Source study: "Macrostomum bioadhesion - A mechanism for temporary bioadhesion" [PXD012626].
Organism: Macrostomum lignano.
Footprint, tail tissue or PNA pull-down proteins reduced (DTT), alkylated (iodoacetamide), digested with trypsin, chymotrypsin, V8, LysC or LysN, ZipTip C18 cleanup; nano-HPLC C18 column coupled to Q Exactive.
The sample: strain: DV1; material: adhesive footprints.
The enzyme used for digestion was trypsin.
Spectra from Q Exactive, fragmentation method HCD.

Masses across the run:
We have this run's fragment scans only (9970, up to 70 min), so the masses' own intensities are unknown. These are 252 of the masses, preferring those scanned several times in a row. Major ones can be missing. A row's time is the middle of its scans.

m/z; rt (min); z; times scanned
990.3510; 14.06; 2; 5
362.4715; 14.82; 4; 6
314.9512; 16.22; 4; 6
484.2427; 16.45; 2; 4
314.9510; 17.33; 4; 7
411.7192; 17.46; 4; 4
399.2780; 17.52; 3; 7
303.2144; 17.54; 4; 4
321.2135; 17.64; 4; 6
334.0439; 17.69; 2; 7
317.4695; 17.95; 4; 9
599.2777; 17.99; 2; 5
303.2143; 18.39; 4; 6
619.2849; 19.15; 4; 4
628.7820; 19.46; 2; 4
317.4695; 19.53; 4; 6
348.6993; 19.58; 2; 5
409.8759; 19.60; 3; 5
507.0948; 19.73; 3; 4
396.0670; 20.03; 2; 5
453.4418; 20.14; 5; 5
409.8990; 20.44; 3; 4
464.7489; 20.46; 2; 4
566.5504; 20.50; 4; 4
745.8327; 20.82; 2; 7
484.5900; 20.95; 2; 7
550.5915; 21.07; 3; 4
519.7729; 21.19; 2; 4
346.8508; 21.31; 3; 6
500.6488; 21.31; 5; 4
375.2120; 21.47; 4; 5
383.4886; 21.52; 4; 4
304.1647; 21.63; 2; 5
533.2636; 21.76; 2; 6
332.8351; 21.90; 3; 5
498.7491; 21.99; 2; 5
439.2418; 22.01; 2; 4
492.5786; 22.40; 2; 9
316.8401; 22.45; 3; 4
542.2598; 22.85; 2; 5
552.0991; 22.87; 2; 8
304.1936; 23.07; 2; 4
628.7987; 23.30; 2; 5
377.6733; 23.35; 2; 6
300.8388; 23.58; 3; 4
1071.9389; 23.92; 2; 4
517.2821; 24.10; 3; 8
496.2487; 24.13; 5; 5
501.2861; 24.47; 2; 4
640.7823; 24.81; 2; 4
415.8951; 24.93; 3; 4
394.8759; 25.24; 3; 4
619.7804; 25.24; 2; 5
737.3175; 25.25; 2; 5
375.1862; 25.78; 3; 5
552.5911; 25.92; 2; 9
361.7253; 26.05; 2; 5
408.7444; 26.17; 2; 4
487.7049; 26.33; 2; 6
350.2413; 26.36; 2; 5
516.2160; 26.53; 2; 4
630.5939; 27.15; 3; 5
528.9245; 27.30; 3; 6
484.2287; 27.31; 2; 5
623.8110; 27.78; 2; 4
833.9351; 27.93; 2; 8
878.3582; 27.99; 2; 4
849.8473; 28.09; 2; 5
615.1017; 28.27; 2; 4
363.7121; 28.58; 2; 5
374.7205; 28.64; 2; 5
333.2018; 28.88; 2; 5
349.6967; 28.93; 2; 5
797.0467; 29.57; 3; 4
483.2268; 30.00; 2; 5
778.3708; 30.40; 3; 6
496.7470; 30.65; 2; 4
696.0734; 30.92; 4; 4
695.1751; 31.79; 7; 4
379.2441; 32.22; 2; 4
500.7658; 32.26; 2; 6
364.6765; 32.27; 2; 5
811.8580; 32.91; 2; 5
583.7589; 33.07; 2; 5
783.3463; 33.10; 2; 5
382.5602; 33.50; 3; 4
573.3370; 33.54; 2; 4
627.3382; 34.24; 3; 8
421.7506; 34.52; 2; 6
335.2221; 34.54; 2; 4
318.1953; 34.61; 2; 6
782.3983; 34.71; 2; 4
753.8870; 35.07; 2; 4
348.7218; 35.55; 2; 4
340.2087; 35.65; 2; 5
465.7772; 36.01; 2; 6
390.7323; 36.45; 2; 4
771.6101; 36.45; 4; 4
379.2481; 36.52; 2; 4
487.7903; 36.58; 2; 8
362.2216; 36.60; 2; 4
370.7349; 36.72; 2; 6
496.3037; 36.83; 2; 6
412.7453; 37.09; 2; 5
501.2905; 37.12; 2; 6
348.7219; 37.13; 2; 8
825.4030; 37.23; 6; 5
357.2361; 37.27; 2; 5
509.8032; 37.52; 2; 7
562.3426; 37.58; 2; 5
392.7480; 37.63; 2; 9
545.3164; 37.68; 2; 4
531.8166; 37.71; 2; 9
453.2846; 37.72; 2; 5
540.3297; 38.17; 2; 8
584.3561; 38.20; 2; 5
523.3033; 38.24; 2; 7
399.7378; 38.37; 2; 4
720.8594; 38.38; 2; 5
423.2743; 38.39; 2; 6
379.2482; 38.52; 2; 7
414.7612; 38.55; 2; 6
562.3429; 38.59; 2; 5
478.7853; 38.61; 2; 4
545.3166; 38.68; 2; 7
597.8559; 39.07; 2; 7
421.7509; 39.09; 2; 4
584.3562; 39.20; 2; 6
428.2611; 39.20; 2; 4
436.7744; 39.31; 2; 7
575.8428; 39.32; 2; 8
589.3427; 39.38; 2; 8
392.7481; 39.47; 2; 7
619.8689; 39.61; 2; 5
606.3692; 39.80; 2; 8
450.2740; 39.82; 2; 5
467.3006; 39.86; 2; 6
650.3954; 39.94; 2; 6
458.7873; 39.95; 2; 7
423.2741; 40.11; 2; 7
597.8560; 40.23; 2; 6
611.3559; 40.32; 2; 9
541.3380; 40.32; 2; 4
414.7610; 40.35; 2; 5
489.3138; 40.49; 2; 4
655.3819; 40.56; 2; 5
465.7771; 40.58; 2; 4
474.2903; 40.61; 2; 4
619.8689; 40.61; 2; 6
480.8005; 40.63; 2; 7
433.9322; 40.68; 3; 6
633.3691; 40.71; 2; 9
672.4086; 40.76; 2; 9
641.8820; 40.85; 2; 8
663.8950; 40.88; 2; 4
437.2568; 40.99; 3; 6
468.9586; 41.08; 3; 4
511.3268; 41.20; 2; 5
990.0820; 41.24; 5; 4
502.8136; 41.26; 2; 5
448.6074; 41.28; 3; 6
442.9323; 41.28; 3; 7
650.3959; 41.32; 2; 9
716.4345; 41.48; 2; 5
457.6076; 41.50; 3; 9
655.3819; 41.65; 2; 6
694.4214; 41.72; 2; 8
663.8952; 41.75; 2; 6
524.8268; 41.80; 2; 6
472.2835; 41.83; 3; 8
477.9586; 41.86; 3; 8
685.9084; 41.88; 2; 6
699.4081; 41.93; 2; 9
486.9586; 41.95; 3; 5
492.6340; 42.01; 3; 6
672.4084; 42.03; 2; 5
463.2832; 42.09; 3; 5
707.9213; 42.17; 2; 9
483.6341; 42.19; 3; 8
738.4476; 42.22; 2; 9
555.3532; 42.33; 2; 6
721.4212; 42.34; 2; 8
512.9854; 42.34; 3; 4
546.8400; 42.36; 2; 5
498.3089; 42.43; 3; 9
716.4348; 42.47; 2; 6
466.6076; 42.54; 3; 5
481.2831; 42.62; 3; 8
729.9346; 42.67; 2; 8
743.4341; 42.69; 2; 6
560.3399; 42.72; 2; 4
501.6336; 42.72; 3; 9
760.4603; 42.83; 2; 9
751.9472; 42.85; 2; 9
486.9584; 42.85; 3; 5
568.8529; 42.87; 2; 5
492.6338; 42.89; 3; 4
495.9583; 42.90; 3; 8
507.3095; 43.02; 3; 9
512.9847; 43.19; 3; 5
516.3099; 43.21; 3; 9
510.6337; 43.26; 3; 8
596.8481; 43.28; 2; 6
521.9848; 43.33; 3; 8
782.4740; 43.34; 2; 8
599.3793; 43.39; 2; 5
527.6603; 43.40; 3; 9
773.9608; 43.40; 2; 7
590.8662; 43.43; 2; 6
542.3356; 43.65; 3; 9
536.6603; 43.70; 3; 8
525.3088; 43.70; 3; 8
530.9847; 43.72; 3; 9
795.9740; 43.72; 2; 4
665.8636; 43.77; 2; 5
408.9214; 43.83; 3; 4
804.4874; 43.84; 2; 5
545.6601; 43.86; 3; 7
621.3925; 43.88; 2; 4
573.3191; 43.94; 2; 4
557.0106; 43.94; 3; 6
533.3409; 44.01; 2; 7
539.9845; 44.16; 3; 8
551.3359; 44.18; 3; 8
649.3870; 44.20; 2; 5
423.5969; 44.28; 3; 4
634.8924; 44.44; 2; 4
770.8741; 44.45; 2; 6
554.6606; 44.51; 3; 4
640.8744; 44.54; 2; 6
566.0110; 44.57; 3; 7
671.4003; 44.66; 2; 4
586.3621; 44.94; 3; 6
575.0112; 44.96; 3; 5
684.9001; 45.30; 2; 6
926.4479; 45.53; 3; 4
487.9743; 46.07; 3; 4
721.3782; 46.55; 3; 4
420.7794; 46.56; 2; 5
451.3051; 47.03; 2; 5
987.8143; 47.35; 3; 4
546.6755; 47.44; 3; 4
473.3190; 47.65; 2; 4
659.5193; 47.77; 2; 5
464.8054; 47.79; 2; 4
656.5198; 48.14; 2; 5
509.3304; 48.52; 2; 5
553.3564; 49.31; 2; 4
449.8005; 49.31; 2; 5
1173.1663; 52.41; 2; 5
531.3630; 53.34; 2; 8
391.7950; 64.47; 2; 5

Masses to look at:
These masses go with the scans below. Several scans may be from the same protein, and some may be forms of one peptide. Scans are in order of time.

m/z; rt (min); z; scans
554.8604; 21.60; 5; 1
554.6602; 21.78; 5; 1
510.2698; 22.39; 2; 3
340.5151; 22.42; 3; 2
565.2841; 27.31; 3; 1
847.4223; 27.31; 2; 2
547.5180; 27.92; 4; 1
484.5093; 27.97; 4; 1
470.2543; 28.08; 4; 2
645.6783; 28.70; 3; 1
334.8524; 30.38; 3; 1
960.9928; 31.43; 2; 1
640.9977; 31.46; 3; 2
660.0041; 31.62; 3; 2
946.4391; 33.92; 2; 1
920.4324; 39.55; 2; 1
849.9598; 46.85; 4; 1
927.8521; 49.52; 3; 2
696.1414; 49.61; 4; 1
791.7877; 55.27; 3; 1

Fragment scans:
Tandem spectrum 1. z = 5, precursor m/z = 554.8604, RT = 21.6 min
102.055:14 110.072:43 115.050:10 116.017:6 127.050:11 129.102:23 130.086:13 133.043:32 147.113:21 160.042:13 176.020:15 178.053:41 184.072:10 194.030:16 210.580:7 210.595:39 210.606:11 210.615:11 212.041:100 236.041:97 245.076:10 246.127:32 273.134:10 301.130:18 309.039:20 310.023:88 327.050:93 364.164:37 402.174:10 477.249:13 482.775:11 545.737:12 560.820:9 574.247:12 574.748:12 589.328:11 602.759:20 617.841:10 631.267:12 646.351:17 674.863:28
Assigned peaks:
m/z 147.113: y1 +K
m/z 482.775: y9++
m/z 560.820: y11++ +GV
m/z 589.328: y12++ +G
m/z 617.841: y13++ +G
m/z 646.351: y14++ +G
m/z 674.863: y15++ +G
m/z 301.130: b2 +HY
m/z 545.737: b12++
m/z 364.164: b12+++
m/z 574.247: b13++ +G
m/z 602.759: b14++ +G
m/z 402.174: b14+++
m/z 631.267: b15++ +G
m/z 129.102: y1-H2O
m/z 130.086: y1-NH3
m/z 273.134: a2
m/z 110.072: immonium H
m/z 133.043: immonium C(cam)
m/z 574.748: b13++ isotope
Call: HYSSSRSGGGGGGGGC(cam)GGGGGVSSLRISSSK isolated at M+1, probability 0.90

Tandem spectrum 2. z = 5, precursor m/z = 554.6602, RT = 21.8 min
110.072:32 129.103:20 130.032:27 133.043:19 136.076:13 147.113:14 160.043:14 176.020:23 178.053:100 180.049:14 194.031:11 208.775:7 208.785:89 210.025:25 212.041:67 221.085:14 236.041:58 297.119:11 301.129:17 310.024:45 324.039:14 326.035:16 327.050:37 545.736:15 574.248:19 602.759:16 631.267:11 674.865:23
Assigned peaks:
m/z 147.113: y1 +K
m/z 674.865: y15++
m/z 301.129: b2 +HY
m/z 545.736: b12++
m/z 574.248: b13++ +G
m/z 602.759: b14++ +G
m/z 631.267: b15++ +G
m/z 129.103: y1-H2O
m/z 110.072: immonium H
m/z 133.043: immonium C(cam)
m/z 136.076: immonium Y
Call: HYSSSRSGGGGGGGGC(cam)GGGGGVSSLRISSSK, probability 0.60

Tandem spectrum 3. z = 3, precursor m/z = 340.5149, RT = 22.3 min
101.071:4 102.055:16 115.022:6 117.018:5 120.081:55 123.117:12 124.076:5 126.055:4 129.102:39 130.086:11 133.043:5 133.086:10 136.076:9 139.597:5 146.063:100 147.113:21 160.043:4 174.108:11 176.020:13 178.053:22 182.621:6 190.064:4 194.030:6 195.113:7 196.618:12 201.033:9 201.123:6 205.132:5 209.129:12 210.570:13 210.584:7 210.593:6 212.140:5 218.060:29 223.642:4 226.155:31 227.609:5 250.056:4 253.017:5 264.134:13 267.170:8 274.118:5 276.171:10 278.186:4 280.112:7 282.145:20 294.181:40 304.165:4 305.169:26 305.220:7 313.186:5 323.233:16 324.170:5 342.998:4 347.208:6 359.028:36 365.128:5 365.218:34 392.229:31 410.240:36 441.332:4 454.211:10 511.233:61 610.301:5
Assigned peaks:
m/z 147.113: y1 +K
m/z 294.181: y2 +F
m/z 454.211: y3 +C(cam)
m/z 227.609: y3++
m/z 511.233: y4 +G
m/z 610.301: y5 +V
m/z 226.155: b2 +KP
m/z 410.240: b4 +PS
m/z 129.102: y1-H2O
m/z 130.086: y1-NH3
m/z 276.171: y2-H2O
m/z 209.129: b2-NH3
m/z 392.229: b4-H2O
m/z 196.618: b4-H2O++
m/z 264.134: int PPS-H2O
m/z 282.145: int PPS
m/z 365.128: int GC(cam)F
m/z 120.081: immonium F
m/z 133.043: immonium C(cam)
Call: KPPSVGC(cam)FK, probability 0.99

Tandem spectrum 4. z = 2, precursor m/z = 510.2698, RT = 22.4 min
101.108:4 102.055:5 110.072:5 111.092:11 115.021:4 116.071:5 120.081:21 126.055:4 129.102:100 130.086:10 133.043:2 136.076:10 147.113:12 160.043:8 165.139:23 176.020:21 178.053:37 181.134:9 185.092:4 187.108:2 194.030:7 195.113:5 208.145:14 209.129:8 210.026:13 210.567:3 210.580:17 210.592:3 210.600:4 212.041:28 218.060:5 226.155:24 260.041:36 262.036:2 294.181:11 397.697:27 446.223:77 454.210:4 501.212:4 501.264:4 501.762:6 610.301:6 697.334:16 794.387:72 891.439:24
Same neutral mass as scan 3, at another charge and at about the same time. Recurring here: that scan's b2, y1, y2, y3 and y5.
Assigned peaks:
m/z 147.113: y1 +K
m/z 294.181: y2 +F
m/z 454.210: y3 +C(cam)
m/z 610.301: y5 +VG
m/z 697.334: y6 +S
m/z 794.387: y7 +P
m/z 397.697: y7++
m/z 891.439: y8 +P
m/z 446.223: y8++
m/z 226.155: b2 +KP
m/z 129.102: y1-H2O
m/z 130.086: y1-NH3
m/z 208.145: b2-H2O
m/z 209.129: b2-NH3
m/z 101.108: a1
m/z 501.264: parent-H2O++
m/z 501.762: parent-NH3++
m/z 185.092: int PS
m/z 187.108: int SV
m/z 195.113: int PP
m/z 218.060: int GC(cam)
m/z 501.212: int PSVGC(cam)
m/z 120.081: immonium F
m/z 133.043: immonium C(cam)
Call: KPPSVGC(cam)FK, probability 0.99

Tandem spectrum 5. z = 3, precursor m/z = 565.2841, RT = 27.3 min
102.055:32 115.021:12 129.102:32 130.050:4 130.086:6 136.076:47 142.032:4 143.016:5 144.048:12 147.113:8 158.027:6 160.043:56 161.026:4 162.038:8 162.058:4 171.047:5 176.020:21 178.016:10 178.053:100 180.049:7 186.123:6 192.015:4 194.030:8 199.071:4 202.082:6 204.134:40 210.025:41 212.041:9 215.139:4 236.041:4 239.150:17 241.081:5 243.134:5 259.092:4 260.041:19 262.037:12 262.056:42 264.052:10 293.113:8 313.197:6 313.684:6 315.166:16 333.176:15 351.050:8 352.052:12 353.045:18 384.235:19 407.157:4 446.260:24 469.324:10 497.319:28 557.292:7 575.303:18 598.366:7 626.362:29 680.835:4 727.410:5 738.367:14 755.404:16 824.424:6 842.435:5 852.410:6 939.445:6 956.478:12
Assigned peaks:
m/z 147.113: y1 +K
m/z 204.134: y2 +G
m/z 333.176: y3 +E
m/z 446.260: y4 +L
m/z 575.303: y5 +E
m/z 738.367: y6 +Y
m/z 852.410: y7 +N
m/z 939.445: y8 +S
m/z 313.197: b2 +(cam)-VR
m/z 384.235: b3 +A
m/z 497.319: b4 +L
m/z 626.362: b5 +E
m/z 313.684: b5++
m/z 755.404: b6 +E
m/z 842.435: b7 +S
m/z 956.478: b8 +N
m/z 130.086: y1-NH3
m/z 186.123: y2-H2O
m/z 315.166: y3-H2O
m/z 557.292: y5-H2O
m/z 824.424: b7-H2O
m/z 129.102: a1
m/z 469.324: a4
m/z 598.366: a5
m/z 727.410: a6
m/z 407.157: int NYE
m/z 102.055: immonium E
m/z 136.076: immonium Y
Call: (cam)-VRALEESNYELEGK, probability 0.65

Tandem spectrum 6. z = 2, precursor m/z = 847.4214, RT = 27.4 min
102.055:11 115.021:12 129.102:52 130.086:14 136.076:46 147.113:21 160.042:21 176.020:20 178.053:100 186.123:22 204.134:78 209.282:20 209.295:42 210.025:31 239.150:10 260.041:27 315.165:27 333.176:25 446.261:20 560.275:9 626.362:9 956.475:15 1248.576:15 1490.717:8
Assigned peaks:
m/z 147.113: y1 +K
m/z 204.134: y2 +G
m/z 333.176: y3 +E
m/z 446.261: y4 +L
m/z 626.362: b5
m/z 956.475: b8 +ESN
m/z 560.275: b9++ +Y
m/z 1248.576: b10 +E
m/z 1490.717: b12 +LE
m/z 129.102: y1-H2O
m/z 130.086: y1-NH3
m/z 186.123: y2-H2O
m/z 315.165: y3-H2O
m/z 239.150: b2-NH3
m/z 102.055: immonium E
m/z 136.076: immonium Y
Call: VRALE(cam)ESNYELEGK, probability 0.30; (cam)-VRALEESNYELEGK, probability 0.20
Positional isomers that this scan does not fully resolve.

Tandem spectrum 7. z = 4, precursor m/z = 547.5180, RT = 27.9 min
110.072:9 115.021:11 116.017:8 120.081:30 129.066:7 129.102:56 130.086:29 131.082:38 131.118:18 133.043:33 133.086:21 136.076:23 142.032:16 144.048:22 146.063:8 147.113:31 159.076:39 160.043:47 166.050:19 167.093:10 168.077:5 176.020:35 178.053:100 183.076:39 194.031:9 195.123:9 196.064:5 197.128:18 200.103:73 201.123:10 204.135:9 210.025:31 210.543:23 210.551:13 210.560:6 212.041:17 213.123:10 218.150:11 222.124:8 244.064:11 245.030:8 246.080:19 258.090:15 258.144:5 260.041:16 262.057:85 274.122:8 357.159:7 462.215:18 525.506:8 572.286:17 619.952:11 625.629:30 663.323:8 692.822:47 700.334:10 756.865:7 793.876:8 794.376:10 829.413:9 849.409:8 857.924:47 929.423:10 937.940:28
Assigned peaks: no assignments
Call: not identified

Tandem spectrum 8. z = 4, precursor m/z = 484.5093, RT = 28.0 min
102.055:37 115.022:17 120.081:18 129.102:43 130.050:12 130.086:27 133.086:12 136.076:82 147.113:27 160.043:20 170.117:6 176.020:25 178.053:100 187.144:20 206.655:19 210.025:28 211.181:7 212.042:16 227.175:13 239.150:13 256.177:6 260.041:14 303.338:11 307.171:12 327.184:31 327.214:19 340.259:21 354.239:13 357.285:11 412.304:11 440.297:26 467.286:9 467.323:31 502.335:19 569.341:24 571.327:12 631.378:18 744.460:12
Assigned peaks:
m/z 147.113: y1 +K
m/z 502.335: y4 +GK(cam)I
m/z 631.378: y5 +E
m/z 744.460: y6 +L
m/z 256.177: b2 +VR
m/z 327.214: b3 +A
m/z 440.297: b4 +L
m/z 569.341: b5 +E
m/z 129.102: y1-H2O
m/z 130.086: y1-NH3
m/z 239.150: b2-NH3
m/z 120.081: b2-NH3++
m/z 412.304: a4
m/z 102.055: immonium E
m/z 136.076: immonium Y
Call: VRALEESNYELEGK(cam)IK, probability 0.70

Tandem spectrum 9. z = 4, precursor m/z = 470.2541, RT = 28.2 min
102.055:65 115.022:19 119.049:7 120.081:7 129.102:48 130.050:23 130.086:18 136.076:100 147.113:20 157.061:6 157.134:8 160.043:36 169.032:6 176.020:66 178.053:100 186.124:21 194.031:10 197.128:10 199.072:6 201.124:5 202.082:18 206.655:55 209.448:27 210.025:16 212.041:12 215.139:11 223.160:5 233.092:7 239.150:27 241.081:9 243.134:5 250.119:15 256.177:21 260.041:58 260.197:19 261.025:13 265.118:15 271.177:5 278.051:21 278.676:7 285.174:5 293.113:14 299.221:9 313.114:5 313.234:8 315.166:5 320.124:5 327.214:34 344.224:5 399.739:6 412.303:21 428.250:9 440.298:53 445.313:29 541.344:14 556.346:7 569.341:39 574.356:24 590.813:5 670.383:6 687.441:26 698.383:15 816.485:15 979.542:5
Assigned peaks:
m/z 147.113: y1 +K
m/z 260.197: y2 +I
m/z 445.313: y4 +GK
m/z 223.160: y4++
m/z 574.356: y5 +E
m/z 687.441: y6 +L
m/z 344.224: y6++
m/z 816.485: y7 +E
m/z 979.542: y8 +Y
m/z 590.813: y10++ +SN
m/z 256.177: b2 +VR
m/z 327.214: b3 +A
m/z 440.298: b4 +L
m/z 569.341: b5 +E
m/z 285.174: b5++
m/z 698.383: b6 +E
m/z 129.102: y1-H2O
m/z 130.086: y1-NH3
m/z 556.346: y5-H2O
m/z 278.676: y5-H2O++
m/z 399.739: y7-H2O++
m/z 239.150: b2-NH3
m/z 120.081: b2-NH3++
m/z 299.221: a3
m/z 412.303: a4
m/z 541.344: a5
m/z 670.383: a6
m/z 315.166: int EGK
m/z 428.250: int LEGK
m/z 102.055: immonium E
m/z 136.076: immonium Y
Call: VRALEESNYELEGKIK, probability 0.99

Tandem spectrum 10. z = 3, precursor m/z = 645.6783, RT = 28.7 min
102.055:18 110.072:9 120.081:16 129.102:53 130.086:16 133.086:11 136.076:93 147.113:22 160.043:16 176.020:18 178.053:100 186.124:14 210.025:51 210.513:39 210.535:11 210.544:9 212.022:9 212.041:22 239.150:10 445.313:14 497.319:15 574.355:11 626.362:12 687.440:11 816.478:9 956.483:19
Against scan 9, the neutral mass is about 57.03 Da heavier. Recurring here: that scan's y1, y4, y5, y6 and y7. Shifted by that mass: that scan's b4 to 497.319, b5 to 626.362.
Assigned peaks:
m/z 147.113: y1 +K
m/z 445.313: y4 +GKI
m/z 574.355: y5 +E
m/z 687.440: y6 +L
m/z 816.478: y7 +E
m/z 497.319: b4
m/z 626.362: b5 +E
m/z 956.483: b8 +ESN
m/z 130.086: y1-NH3
m/z 129.102: a1
m/z 186.124: int GK
m/z 102.055: immonium E
m/z 136.076: immonium Y
Call: (cam)-VRALEESNYELEGKIK, probability 0.60

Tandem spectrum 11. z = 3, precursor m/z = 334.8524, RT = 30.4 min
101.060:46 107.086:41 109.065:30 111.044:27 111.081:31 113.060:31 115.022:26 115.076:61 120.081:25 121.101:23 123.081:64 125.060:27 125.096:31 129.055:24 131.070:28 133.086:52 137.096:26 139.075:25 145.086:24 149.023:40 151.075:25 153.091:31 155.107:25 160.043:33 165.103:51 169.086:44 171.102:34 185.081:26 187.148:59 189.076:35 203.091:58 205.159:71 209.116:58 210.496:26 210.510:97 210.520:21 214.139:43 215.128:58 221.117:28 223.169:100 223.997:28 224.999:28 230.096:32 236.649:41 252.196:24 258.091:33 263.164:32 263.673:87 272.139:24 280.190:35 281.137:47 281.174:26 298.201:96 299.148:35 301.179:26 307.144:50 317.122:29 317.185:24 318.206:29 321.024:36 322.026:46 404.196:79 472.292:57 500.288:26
Assigned peaks: no assignments
Call: no peptide assigned

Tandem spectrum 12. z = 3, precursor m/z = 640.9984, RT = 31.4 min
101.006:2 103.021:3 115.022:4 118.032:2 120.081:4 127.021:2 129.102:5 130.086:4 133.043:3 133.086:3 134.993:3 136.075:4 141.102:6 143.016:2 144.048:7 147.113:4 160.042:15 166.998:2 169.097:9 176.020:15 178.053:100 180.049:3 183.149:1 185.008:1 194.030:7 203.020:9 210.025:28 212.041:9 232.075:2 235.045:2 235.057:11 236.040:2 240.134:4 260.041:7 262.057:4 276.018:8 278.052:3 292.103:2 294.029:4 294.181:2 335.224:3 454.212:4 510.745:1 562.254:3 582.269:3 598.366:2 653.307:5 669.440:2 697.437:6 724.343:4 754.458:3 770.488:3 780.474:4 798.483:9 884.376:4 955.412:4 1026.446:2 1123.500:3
Assigned peaks:
m/z 147.113: y1 +K
m/z 294.181: y2 +F
m/z 454.212: y3 +C(cam)
m/z 582.269: y4 +Q
m/z 653.307: y5 +A
m/z 724.343: y6 +A
m/z 884.376: y7 +C(cam)
m/z 955.412: y8 +A
m/z 1026.446: y9 +A
m/z 1123.500: y10 +P
m/z 562.254: y10++
m/z 598.366: b6
m/z 697.437: b7 +V
m/z 798.483: b8 +T
m/z 129.102: y1-H2O
m/z 130.086: y1-NH3
m/z 780.474: b8-H2O
m/z 669.440: a7
m/z 770.488: a8
m/z 120.081: immonium F
m/z 133.043: immonium C(cam)
Call: LARLGSVTPAAC(cam)AAQC(cam)FK, probability 0.99

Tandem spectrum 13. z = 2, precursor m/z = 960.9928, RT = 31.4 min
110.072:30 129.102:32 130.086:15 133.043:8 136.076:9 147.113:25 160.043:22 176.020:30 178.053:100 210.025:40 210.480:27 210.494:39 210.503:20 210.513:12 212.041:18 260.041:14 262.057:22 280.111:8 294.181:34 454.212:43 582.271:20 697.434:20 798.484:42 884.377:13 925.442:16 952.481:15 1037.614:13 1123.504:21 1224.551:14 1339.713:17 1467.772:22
The same neutral mass as scan 12, at another charge and at about the same time. Shared peaks include scan 12's b7, b8, y1, y2, y3, y4, y7 and y10.
Assigned peaks:
m/z 147.113: y1 +K
m/z 294.181: y2 +F
m/z 454.212: y3 +C(cam)
m/z 582.271: y4 +Q
m/z 884.377: y7 +C(cam)AA
m/z 1123.504: y10 +PAA
m/z 1224.551: y11 +T
m/z 697.434: b7
m/z 798.484: b8 +T
m/z 1037.614: b11 +PAA
m/z 1339.713: b14 +C(cam)AA
m/z 1467.772: b15 +Q
m/z 129.102: y1-H2O
m/z 130.086: y1-NH3
m/z 952.481: parent-NH3++
m/z 133.043: immonium C(cam)
Call: LARLGSVTPAAC(cam)AAQC(cam)FK, probability 0.90

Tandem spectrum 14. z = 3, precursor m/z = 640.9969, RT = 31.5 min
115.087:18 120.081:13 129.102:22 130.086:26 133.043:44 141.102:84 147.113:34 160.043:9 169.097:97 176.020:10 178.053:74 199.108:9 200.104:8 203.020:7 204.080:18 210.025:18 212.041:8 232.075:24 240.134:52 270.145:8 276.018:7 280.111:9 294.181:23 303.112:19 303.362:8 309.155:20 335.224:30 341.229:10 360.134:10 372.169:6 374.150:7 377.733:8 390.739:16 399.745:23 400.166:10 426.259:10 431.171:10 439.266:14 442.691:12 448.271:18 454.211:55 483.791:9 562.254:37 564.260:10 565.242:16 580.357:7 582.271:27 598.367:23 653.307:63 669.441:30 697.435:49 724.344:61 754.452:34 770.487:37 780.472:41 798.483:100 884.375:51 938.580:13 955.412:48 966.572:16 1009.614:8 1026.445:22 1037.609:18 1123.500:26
The same neutral mass as scan 13, in a different charge state and at about the same time. Recurring here: that scan's b8, b11, y1, y2, y3, y4, y7 and y10.
Assigned peaks:
m/z 147.113: y1 +K
m/z 294.181: y2 +F
m/z 454.211: y3 +C(cam)
m/z 582.271: y4 +Q
m/z 653.307: y5 +A
m/z 724.344: y6 +A
m/z 884.375: y7 +C(cam)
m/z 442.691: y7++
m/z 955.412: y8 +A
m/z 1026.445: y9 +A
m/z 1123.500: y10 +P
m/z 562.254: y10++
m/z 341.229: b3 +LAR
m/z 598.367: b6 +LGS
m/z 697.435: b7 +V
m/z 798.483: b8 +T
m/z 399.745: b8++
m/z 448.271: b9++ +P
m/z 966.572: b10 +A
m/z 483.791: b10++
m/z 1037.609: b11 +A
m/z 129.102: y1-H2O
m/z 130.086: y1-NH3
m/z 564.260: y4-H2O
m/z 565.242: y4-NH3
m/z 580.357: b6-H2O
m/z 780.472: b8-H2O
m/z 390.739: b8-H2O++
m/z 439.266: b9-H2O++
m/z 669.441: a7
m/z 770.487: a8
m/z 938.580: a10
m/z 1009.614: a11
m/z 141.102: int PA-CO
m/z 169.097: int PA
m/z 199.108: int TP
m/z 200.104: int AQ
m/z 204.080: int AC(cam)-CO
m/z 232.075: int AC(cam)
m/z 240.134: int PAA
m/z 270.145: int TPA
m/z 303.112: int AAC(cam)
m/z 360.134: int AQC(cam)
m/z 374.150: int AAC(cam)A
m/z 400.166: int PAAC(cam)
m/z 431.171: int C(cam)AAQ
m/z 120.081: immonium F
m/z 133.043: immonium C(cam)
Call: LARLGSVTPAAC(cam)AAQC(cam)FK, probability 0.99

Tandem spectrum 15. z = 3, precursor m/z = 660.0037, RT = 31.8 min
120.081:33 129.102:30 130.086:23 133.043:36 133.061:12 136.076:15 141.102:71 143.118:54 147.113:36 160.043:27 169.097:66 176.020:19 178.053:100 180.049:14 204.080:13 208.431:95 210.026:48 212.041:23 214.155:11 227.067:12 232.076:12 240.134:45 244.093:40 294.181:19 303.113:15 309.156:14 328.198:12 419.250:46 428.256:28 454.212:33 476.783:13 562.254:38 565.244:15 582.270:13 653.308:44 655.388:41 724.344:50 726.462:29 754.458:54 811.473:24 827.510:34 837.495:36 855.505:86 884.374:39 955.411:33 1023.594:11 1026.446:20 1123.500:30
Relative to scan 12, this peptide measures about 57.02 Da heavier. Shared peaks include that scan's y4, y5, y6, y7, y8, y9, y10 and y10++. Shifted by that mass: that scan's b6 to 655.388, b7 to 754.458, b8 to 855.505.
Assigned peaks:
m/z 147.113: y1 +K
m/z 294.181: y2 +F
m/z 454.212: y3 +C(cam)
m/z 582.270: y4 +Q
m/z 653.308: y5 +A
m/z 724.344: y6 +A
m/z 884.374: y7 +C(cam)
m/z 955.411: y8 +A
m/z 1026.446: y9 +A
m/z 1123.500: y10 +P
m/z 562.254: y10++
m/z 655.388: b6
m/z 328.198: b6++
m/z 754.458: b7 +V
m/z 855.505: b8 +T
m/z 428.256: b8++
m/z 476.783: b9++ +P
m/z 1023.594: b10 +A
m/z 129.102: y1-H2O
m/z 130.086: y1-NH3
m/z 565.244: y4-NH3
m/z 837.495: b8-H2O
m/z 419.250: b8-H2O++
m/z 143.118: a1
m/z 214.155: a2
m/z 726.462: a7
m/z 827.510: a8
m/z 141.102: int PA-CO
m/z 169.097: int PA
m/z 204.080: int AC(cam)-CO
m/z 232.076: int AC(cam)
m/z 240.134: int PAA
m/z 303.113: int AAC(cam)
m/z 120.081: immonium F
m/z 133.043: immonium C(cam)
Call: (cam)-LARLGSVTPAAC(cam)AAQC(cam)FK, probability 0.55

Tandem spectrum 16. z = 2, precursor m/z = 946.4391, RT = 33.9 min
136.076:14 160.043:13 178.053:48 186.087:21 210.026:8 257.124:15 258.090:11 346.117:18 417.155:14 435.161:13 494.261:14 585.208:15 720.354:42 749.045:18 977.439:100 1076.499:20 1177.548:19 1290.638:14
Assigned peaks:
m/z 494.261: y4
m/z 720.354: y6 +PE
m/z 977.439: y8 +PC(cam)
m/z 1076.499: y9 +V
m/z 1177.548: y10 +T
m/z 1290.638: y11 +L
m/z 186.087: b2 +GQ
m/z 257.124: b3 +A
m/z 417.155: b4 +C(cam)
m/z 585.208: b6-NH3
m/z 258.090: int PC(cam)
m/z 346.117: int AC(cam)N
Call: GQAC(cam)NALTVPC(cam)PEFAEK, probability 0.99

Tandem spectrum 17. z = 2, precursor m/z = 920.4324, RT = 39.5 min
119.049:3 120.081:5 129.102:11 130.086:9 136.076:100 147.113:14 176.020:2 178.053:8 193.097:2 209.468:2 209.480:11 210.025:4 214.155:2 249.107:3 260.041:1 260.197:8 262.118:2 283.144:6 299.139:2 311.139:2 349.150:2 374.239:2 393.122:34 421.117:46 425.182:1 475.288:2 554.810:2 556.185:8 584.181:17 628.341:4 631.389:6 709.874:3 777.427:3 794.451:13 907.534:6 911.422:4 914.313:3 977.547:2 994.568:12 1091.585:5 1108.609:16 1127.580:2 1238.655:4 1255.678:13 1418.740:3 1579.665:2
Assigned peaks: no assignments
Call: no reliable match

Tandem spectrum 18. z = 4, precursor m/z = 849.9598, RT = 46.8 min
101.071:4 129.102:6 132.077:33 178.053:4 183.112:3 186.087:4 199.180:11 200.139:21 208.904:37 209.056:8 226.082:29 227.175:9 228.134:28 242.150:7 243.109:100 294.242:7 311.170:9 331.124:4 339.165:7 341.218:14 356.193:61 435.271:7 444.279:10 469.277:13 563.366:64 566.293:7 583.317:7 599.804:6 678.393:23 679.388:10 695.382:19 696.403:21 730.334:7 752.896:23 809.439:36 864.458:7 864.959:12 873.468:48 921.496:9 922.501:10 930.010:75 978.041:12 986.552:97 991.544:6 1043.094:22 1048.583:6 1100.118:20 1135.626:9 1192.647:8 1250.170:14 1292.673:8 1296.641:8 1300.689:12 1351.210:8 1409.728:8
Assigned peaks:
m/z 563.366: y4
m/z 678.393: y5 +D
m/z 864.458: y7 +AD
m/z 1048.583: y9 +LA
m/z 695.382: y12++ +NAR
m/z 752.896: y13++ +D
m/z 809.439: y14++ +I
m/z 873.468: y15++ +Q
m/z 930.010: y16++ +L
m/z 986.552: y17++ +L
m/z 1043.094: y18++ +I
m/z 1100.118: y19++ +N
m/z 1135.626: y20++ +A
m/z 1192.647: y21++ +N
m/z 1250.170: y22++ +D
m/z 1300.689: y23++ +T
m/z 1351.210: y24++ +T
m/z 243.109: b2 +NQ
m/z 356.193: b3 +I
m/z 469.277: b4 +L
m/z 583.317: b5 +N
m/z 696.403: b6 +L
m/z 129.102: y1-H2O
m/z 200.139: y3-NH3++
m/z 864.959: y15-NH3++
m/z 921.496: y16-NH3++
m/z 978.041: y17-NH3++
m/z 226.082: b2-NH3
m/z 339.165: b3-NH3
m/z 566.293: b5-NH3
m/z 186.087: int NA
m/z 199.180: int IL-CO
m/z 227.175: int IL
m/z 228.134: int LN
m/z 242.150: int QI
m/z 331.124: int TDN
m/z 341.218: int ILN
m/z 101.071: immonium Q
Call: NQILNLTTDNANILLQIDNARLAADDFRLK, probability 0.99

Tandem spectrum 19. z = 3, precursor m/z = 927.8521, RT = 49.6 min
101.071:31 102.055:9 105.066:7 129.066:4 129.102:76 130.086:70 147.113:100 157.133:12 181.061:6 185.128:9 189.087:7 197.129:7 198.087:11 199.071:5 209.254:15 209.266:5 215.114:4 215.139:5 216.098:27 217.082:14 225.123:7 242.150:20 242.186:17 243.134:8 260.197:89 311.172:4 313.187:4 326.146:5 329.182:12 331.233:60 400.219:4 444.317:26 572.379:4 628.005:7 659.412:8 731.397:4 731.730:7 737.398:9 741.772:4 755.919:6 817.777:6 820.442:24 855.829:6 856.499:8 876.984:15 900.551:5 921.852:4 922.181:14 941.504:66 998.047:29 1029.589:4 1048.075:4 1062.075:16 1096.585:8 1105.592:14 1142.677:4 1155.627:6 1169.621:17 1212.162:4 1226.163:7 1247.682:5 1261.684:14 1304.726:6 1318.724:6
Assigned peaks:
m/z 147.113: y1 +K
m/z 260.197: y2 +L
m/z 331.233: y3 +A
m/z 444.317: y4 +L
m/z 572.379: y5 +Q
m/z 659.412: y6 +S
m/z 900.551: y8 +LQ
m/z 1029.589: y9 +E
m/z 1142.677: y10 +I
m/z 855.829: y22+++
m/z 217.082: b2 +SE
m/z 755.919: b13++
m/z 820.442: b14++ +E
m/z 876.984: b15++ +I
m/z 941.504: b16++ +E
m/z 998.047: b17++ +L
m/z 1062.075: b18++ +Q
m/z 1105.592: b19++ +S
m/z 1169.621: b20++ +Q
m/z 1226.163: b21++ +L
m/z 1261.684: b22++ +A
m/z 129.102: y1-H2O
m/z 130.086: y1-NH3
m/z 242.186: y2-H2O
m/z 199.071: b2-H2O
m/z 1096.585: b19-H2O++
m/z 189.087: a2
m/z 921.852: parent-H2O+++
m/z 922.181: parent-NH3+++
m/z 157.133: int AL-CO
m/z 185.128: int AL
m/z 197.129: int IT-H2O
m/z 198.087: int QS-H2O
m/z 215.139: int IT
m/z 216.098: int QS
m/z 225.123: int EI-H2O
m/z 242.150: int LQ
m/z 243.134: int EI
m/z 311.172: int LQS-H2O
m/z 313.187: int QAL
m/z 329.182: int LQS
m/z 400.219: int SQLA
m/z 101.071: immonium Q
m/z 102.055: immonium E
Call: SEITELRRNVQALEIELQSQLALK, probability 0.99

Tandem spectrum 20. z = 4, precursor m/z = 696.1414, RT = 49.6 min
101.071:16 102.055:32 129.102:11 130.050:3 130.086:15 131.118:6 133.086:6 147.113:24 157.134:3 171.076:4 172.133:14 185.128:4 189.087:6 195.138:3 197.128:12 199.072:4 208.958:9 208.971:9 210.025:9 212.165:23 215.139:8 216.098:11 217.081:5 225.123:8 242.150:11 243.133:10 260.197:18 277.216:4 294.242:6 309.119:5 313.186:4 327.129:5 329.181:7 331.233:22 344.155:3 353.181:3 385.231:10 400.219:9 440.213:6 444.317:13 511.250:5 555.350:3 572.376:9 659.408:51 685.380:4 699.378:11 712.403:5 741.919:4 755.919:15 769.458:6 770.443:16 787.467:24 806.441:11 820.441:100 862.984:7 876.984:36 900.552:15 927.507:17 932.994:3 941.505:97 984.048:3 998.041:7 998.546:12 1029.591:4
Same neutral mass as scan 19, in a different charge state and at about the same time. Recurring here: that scan's y1, y2, y3, y4, y5, y6, y8 and y9.
Assigned peaks:
m/z 147.113: y1 +K
m/z 260.197: y2 +L
m/z 331.233: y3 +A
m/z 444.317: y4 +L
m/z 572.376: y5 +Q
m/z 659.408: y6 +S
m/z 787.467: y7 +Q
m/z 900.552: y8 +L
m/z 1029.591: y9 +E
m/z 217.081: b2 +SE
m/z 329.181: b8+++
m/z 400.219: b10+++ +NV
m/z 699.378: b12++ +QA
m/z 755.919: b13++ +L
m/z 820.441: b14++ +E
m/z 876.984: b15++ +I
m/z 941.505: b16++ +E
m/z 998.041: b17++ +L
m/z 129.102: y1-H2O
m/z 130.086: y1-NH3
m/z 555.350: y5-NH3
m/z 769.458: y7-H2O
m/z 770.443: y7-NH3
m/z 385.231: y7-H2O++
m/z 199.072: b2-H2O
m/z 932.994: b16-NH3++
m/z 189.087: a2
m/z 157.134: int AL-CO
m/z 185.128: int AL
m/z 197.128: int IT-H2O
m/z 215.139: int IT
m/z 216.098: int QS
m/z 225.123: int EI-H2O
m/z 242.150: int LQ
m/z 243.133: int EI
m/z 313.186: int QAL
m/z 344.155: int QSQ
m/z 101.071: immonium Q
m/z 102.055: immonium E
m/z 998.546: b17++ isotope
Call: SEITELRRNVQALEIELQSQLALK, probability 0.99

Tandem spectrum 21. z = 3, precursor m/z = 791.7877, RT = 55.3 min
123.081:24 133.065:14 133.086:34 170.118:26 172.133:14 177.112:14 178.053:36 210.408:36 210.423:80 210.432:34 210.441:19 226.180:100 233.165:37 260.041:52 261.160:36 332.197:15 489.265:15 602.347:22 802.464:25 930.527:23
Assigned peaks:
m/z 489.265: y4
m/z 602.347: y5 +L
m/z 802.464: y7 +TV
m/z 930.527: y8 +Q
m/z 261.160: b2 +IF
m/z 332.197: b3 +A
m/z 233.165: a2
Call: IFAAVNTPTTISLLQTVLNEVK isolated at M+1, probability 0.90

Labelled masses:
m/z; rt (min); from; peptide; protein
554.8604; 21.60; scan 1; HYSSSRSGGGGGGGGC(cam)GGGGGVSSLRISSSK isolated at M+1; KRT10 of Homo sapiens (or a close relative), a contaminant
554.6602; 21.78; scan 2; HYSSSRSGGGGGGGGC(cam)GGGGGVSSLRISSSK (uncertain); KRT10 of Homo sapiens (or a close relative), a contaminant, if the peptide is right
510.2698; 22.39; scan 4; KPPSVGC(cam)FK; WSC domain-containing protein (A0A1I8GNH5)
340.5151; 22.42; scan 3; KPPSVGC(cam)FK; WSC domain-containing protein (A0A1I8GNH5)
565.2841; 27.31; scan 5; (cam)-VRALEESNYELEGK (uncertain); KRT10 of Homo sapiens (or a close relative), a contaminant, if the peptide is right
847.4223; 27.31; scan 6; VRALE(cam)ESNYELEGK (only a guess); KRT10 of Homo sapiens (or a close relative), a contaminant, if the peptide is right
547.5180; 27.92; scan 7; no label; -
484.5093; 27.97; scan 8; VRALEESNYELEGK(cam)IK (uncertain); KRT10 of Homo sapiens (or a close relative), a contaminant, if the peptide is right
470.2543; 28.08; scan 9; VRALEESNYELEGKIK; KRT10 of Homo sapiens (or a close relative), a contaminant
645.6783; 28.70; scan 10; (cam)-VRALEESNYELEGKIK (uncertain); KRT10 of Homo sapiens (or a close relative), a contaminant, if the peptide is right
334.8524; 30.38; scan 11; no label; -
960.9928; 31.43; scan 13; LARLGSVTPAAC(cam)AAQC(cam)FK; WSC domain-containing protein (A0A1I8GNH5)
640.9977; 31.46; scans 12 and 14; LARLGSVTPAAC(cam)AAQC(cam)FK; WSC domain-containing protein (A0A1I8GNH5)
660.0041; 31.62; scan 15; (cam)-LARLGSVTPAAC(cam)AAQC(cam)FK (uncertain); WSC domain-containing protein (A0A1I8GNH5), if the peptide is right
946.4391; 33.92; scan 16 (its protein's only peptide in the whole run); GQAC(cam)NALTVPC(cam)PEFAEK; Cubilin (A0A267F135) (rests on one peptide)
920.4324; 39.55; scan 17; no label; -
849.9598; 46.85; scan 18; NQILNLTTDNANILLQIDNARLAADDFRLK; KRT10 of Homo sapiens (or a close relative), a contaminant
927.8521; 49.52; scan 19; SEITELRRNVQALEIELQSQLALK; KRT10 of Homo sapiens (or a close relative), a contaminant
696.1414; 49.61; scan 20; SEITELRRNVQALEIELQSQLALK; KRT10 of Homo sapiens (or a close relative), a contaminant
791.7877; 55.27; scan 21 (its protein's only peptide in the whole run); IFAAVNTPTTISLLQTVLNEVK isolated at M+1; Cubilin (A0A267F135) (rests on one peptide)

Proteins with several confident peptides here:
- Scans 1, 9, 18, 19 and 20: 4 peptides of Keratin, type I cytoskeletal 10 (KRT10, P13645, Homo sapiens), a common contaminant. These scans cover residues 10-40, 164-179, 208-237 and 363-386 of its 584 residues. Scans 2, 5, 6, 8 and 10 may belong here too.
- Scans 3, 4, 12, 13 and 14: 2 peptides of WSC domain-containing protein (A0A1I8GNH5). These scans cover residues 116-124 and 135-152 of its 342 residues. Scan 15 may belong here too.
- Scans 16 and 21: 2 peptides of Cubilin (BOX15_Mlig033701g1, A0A267F135). These scans cover residues 2484-2500 and 3294-3315 of its 5869 residues.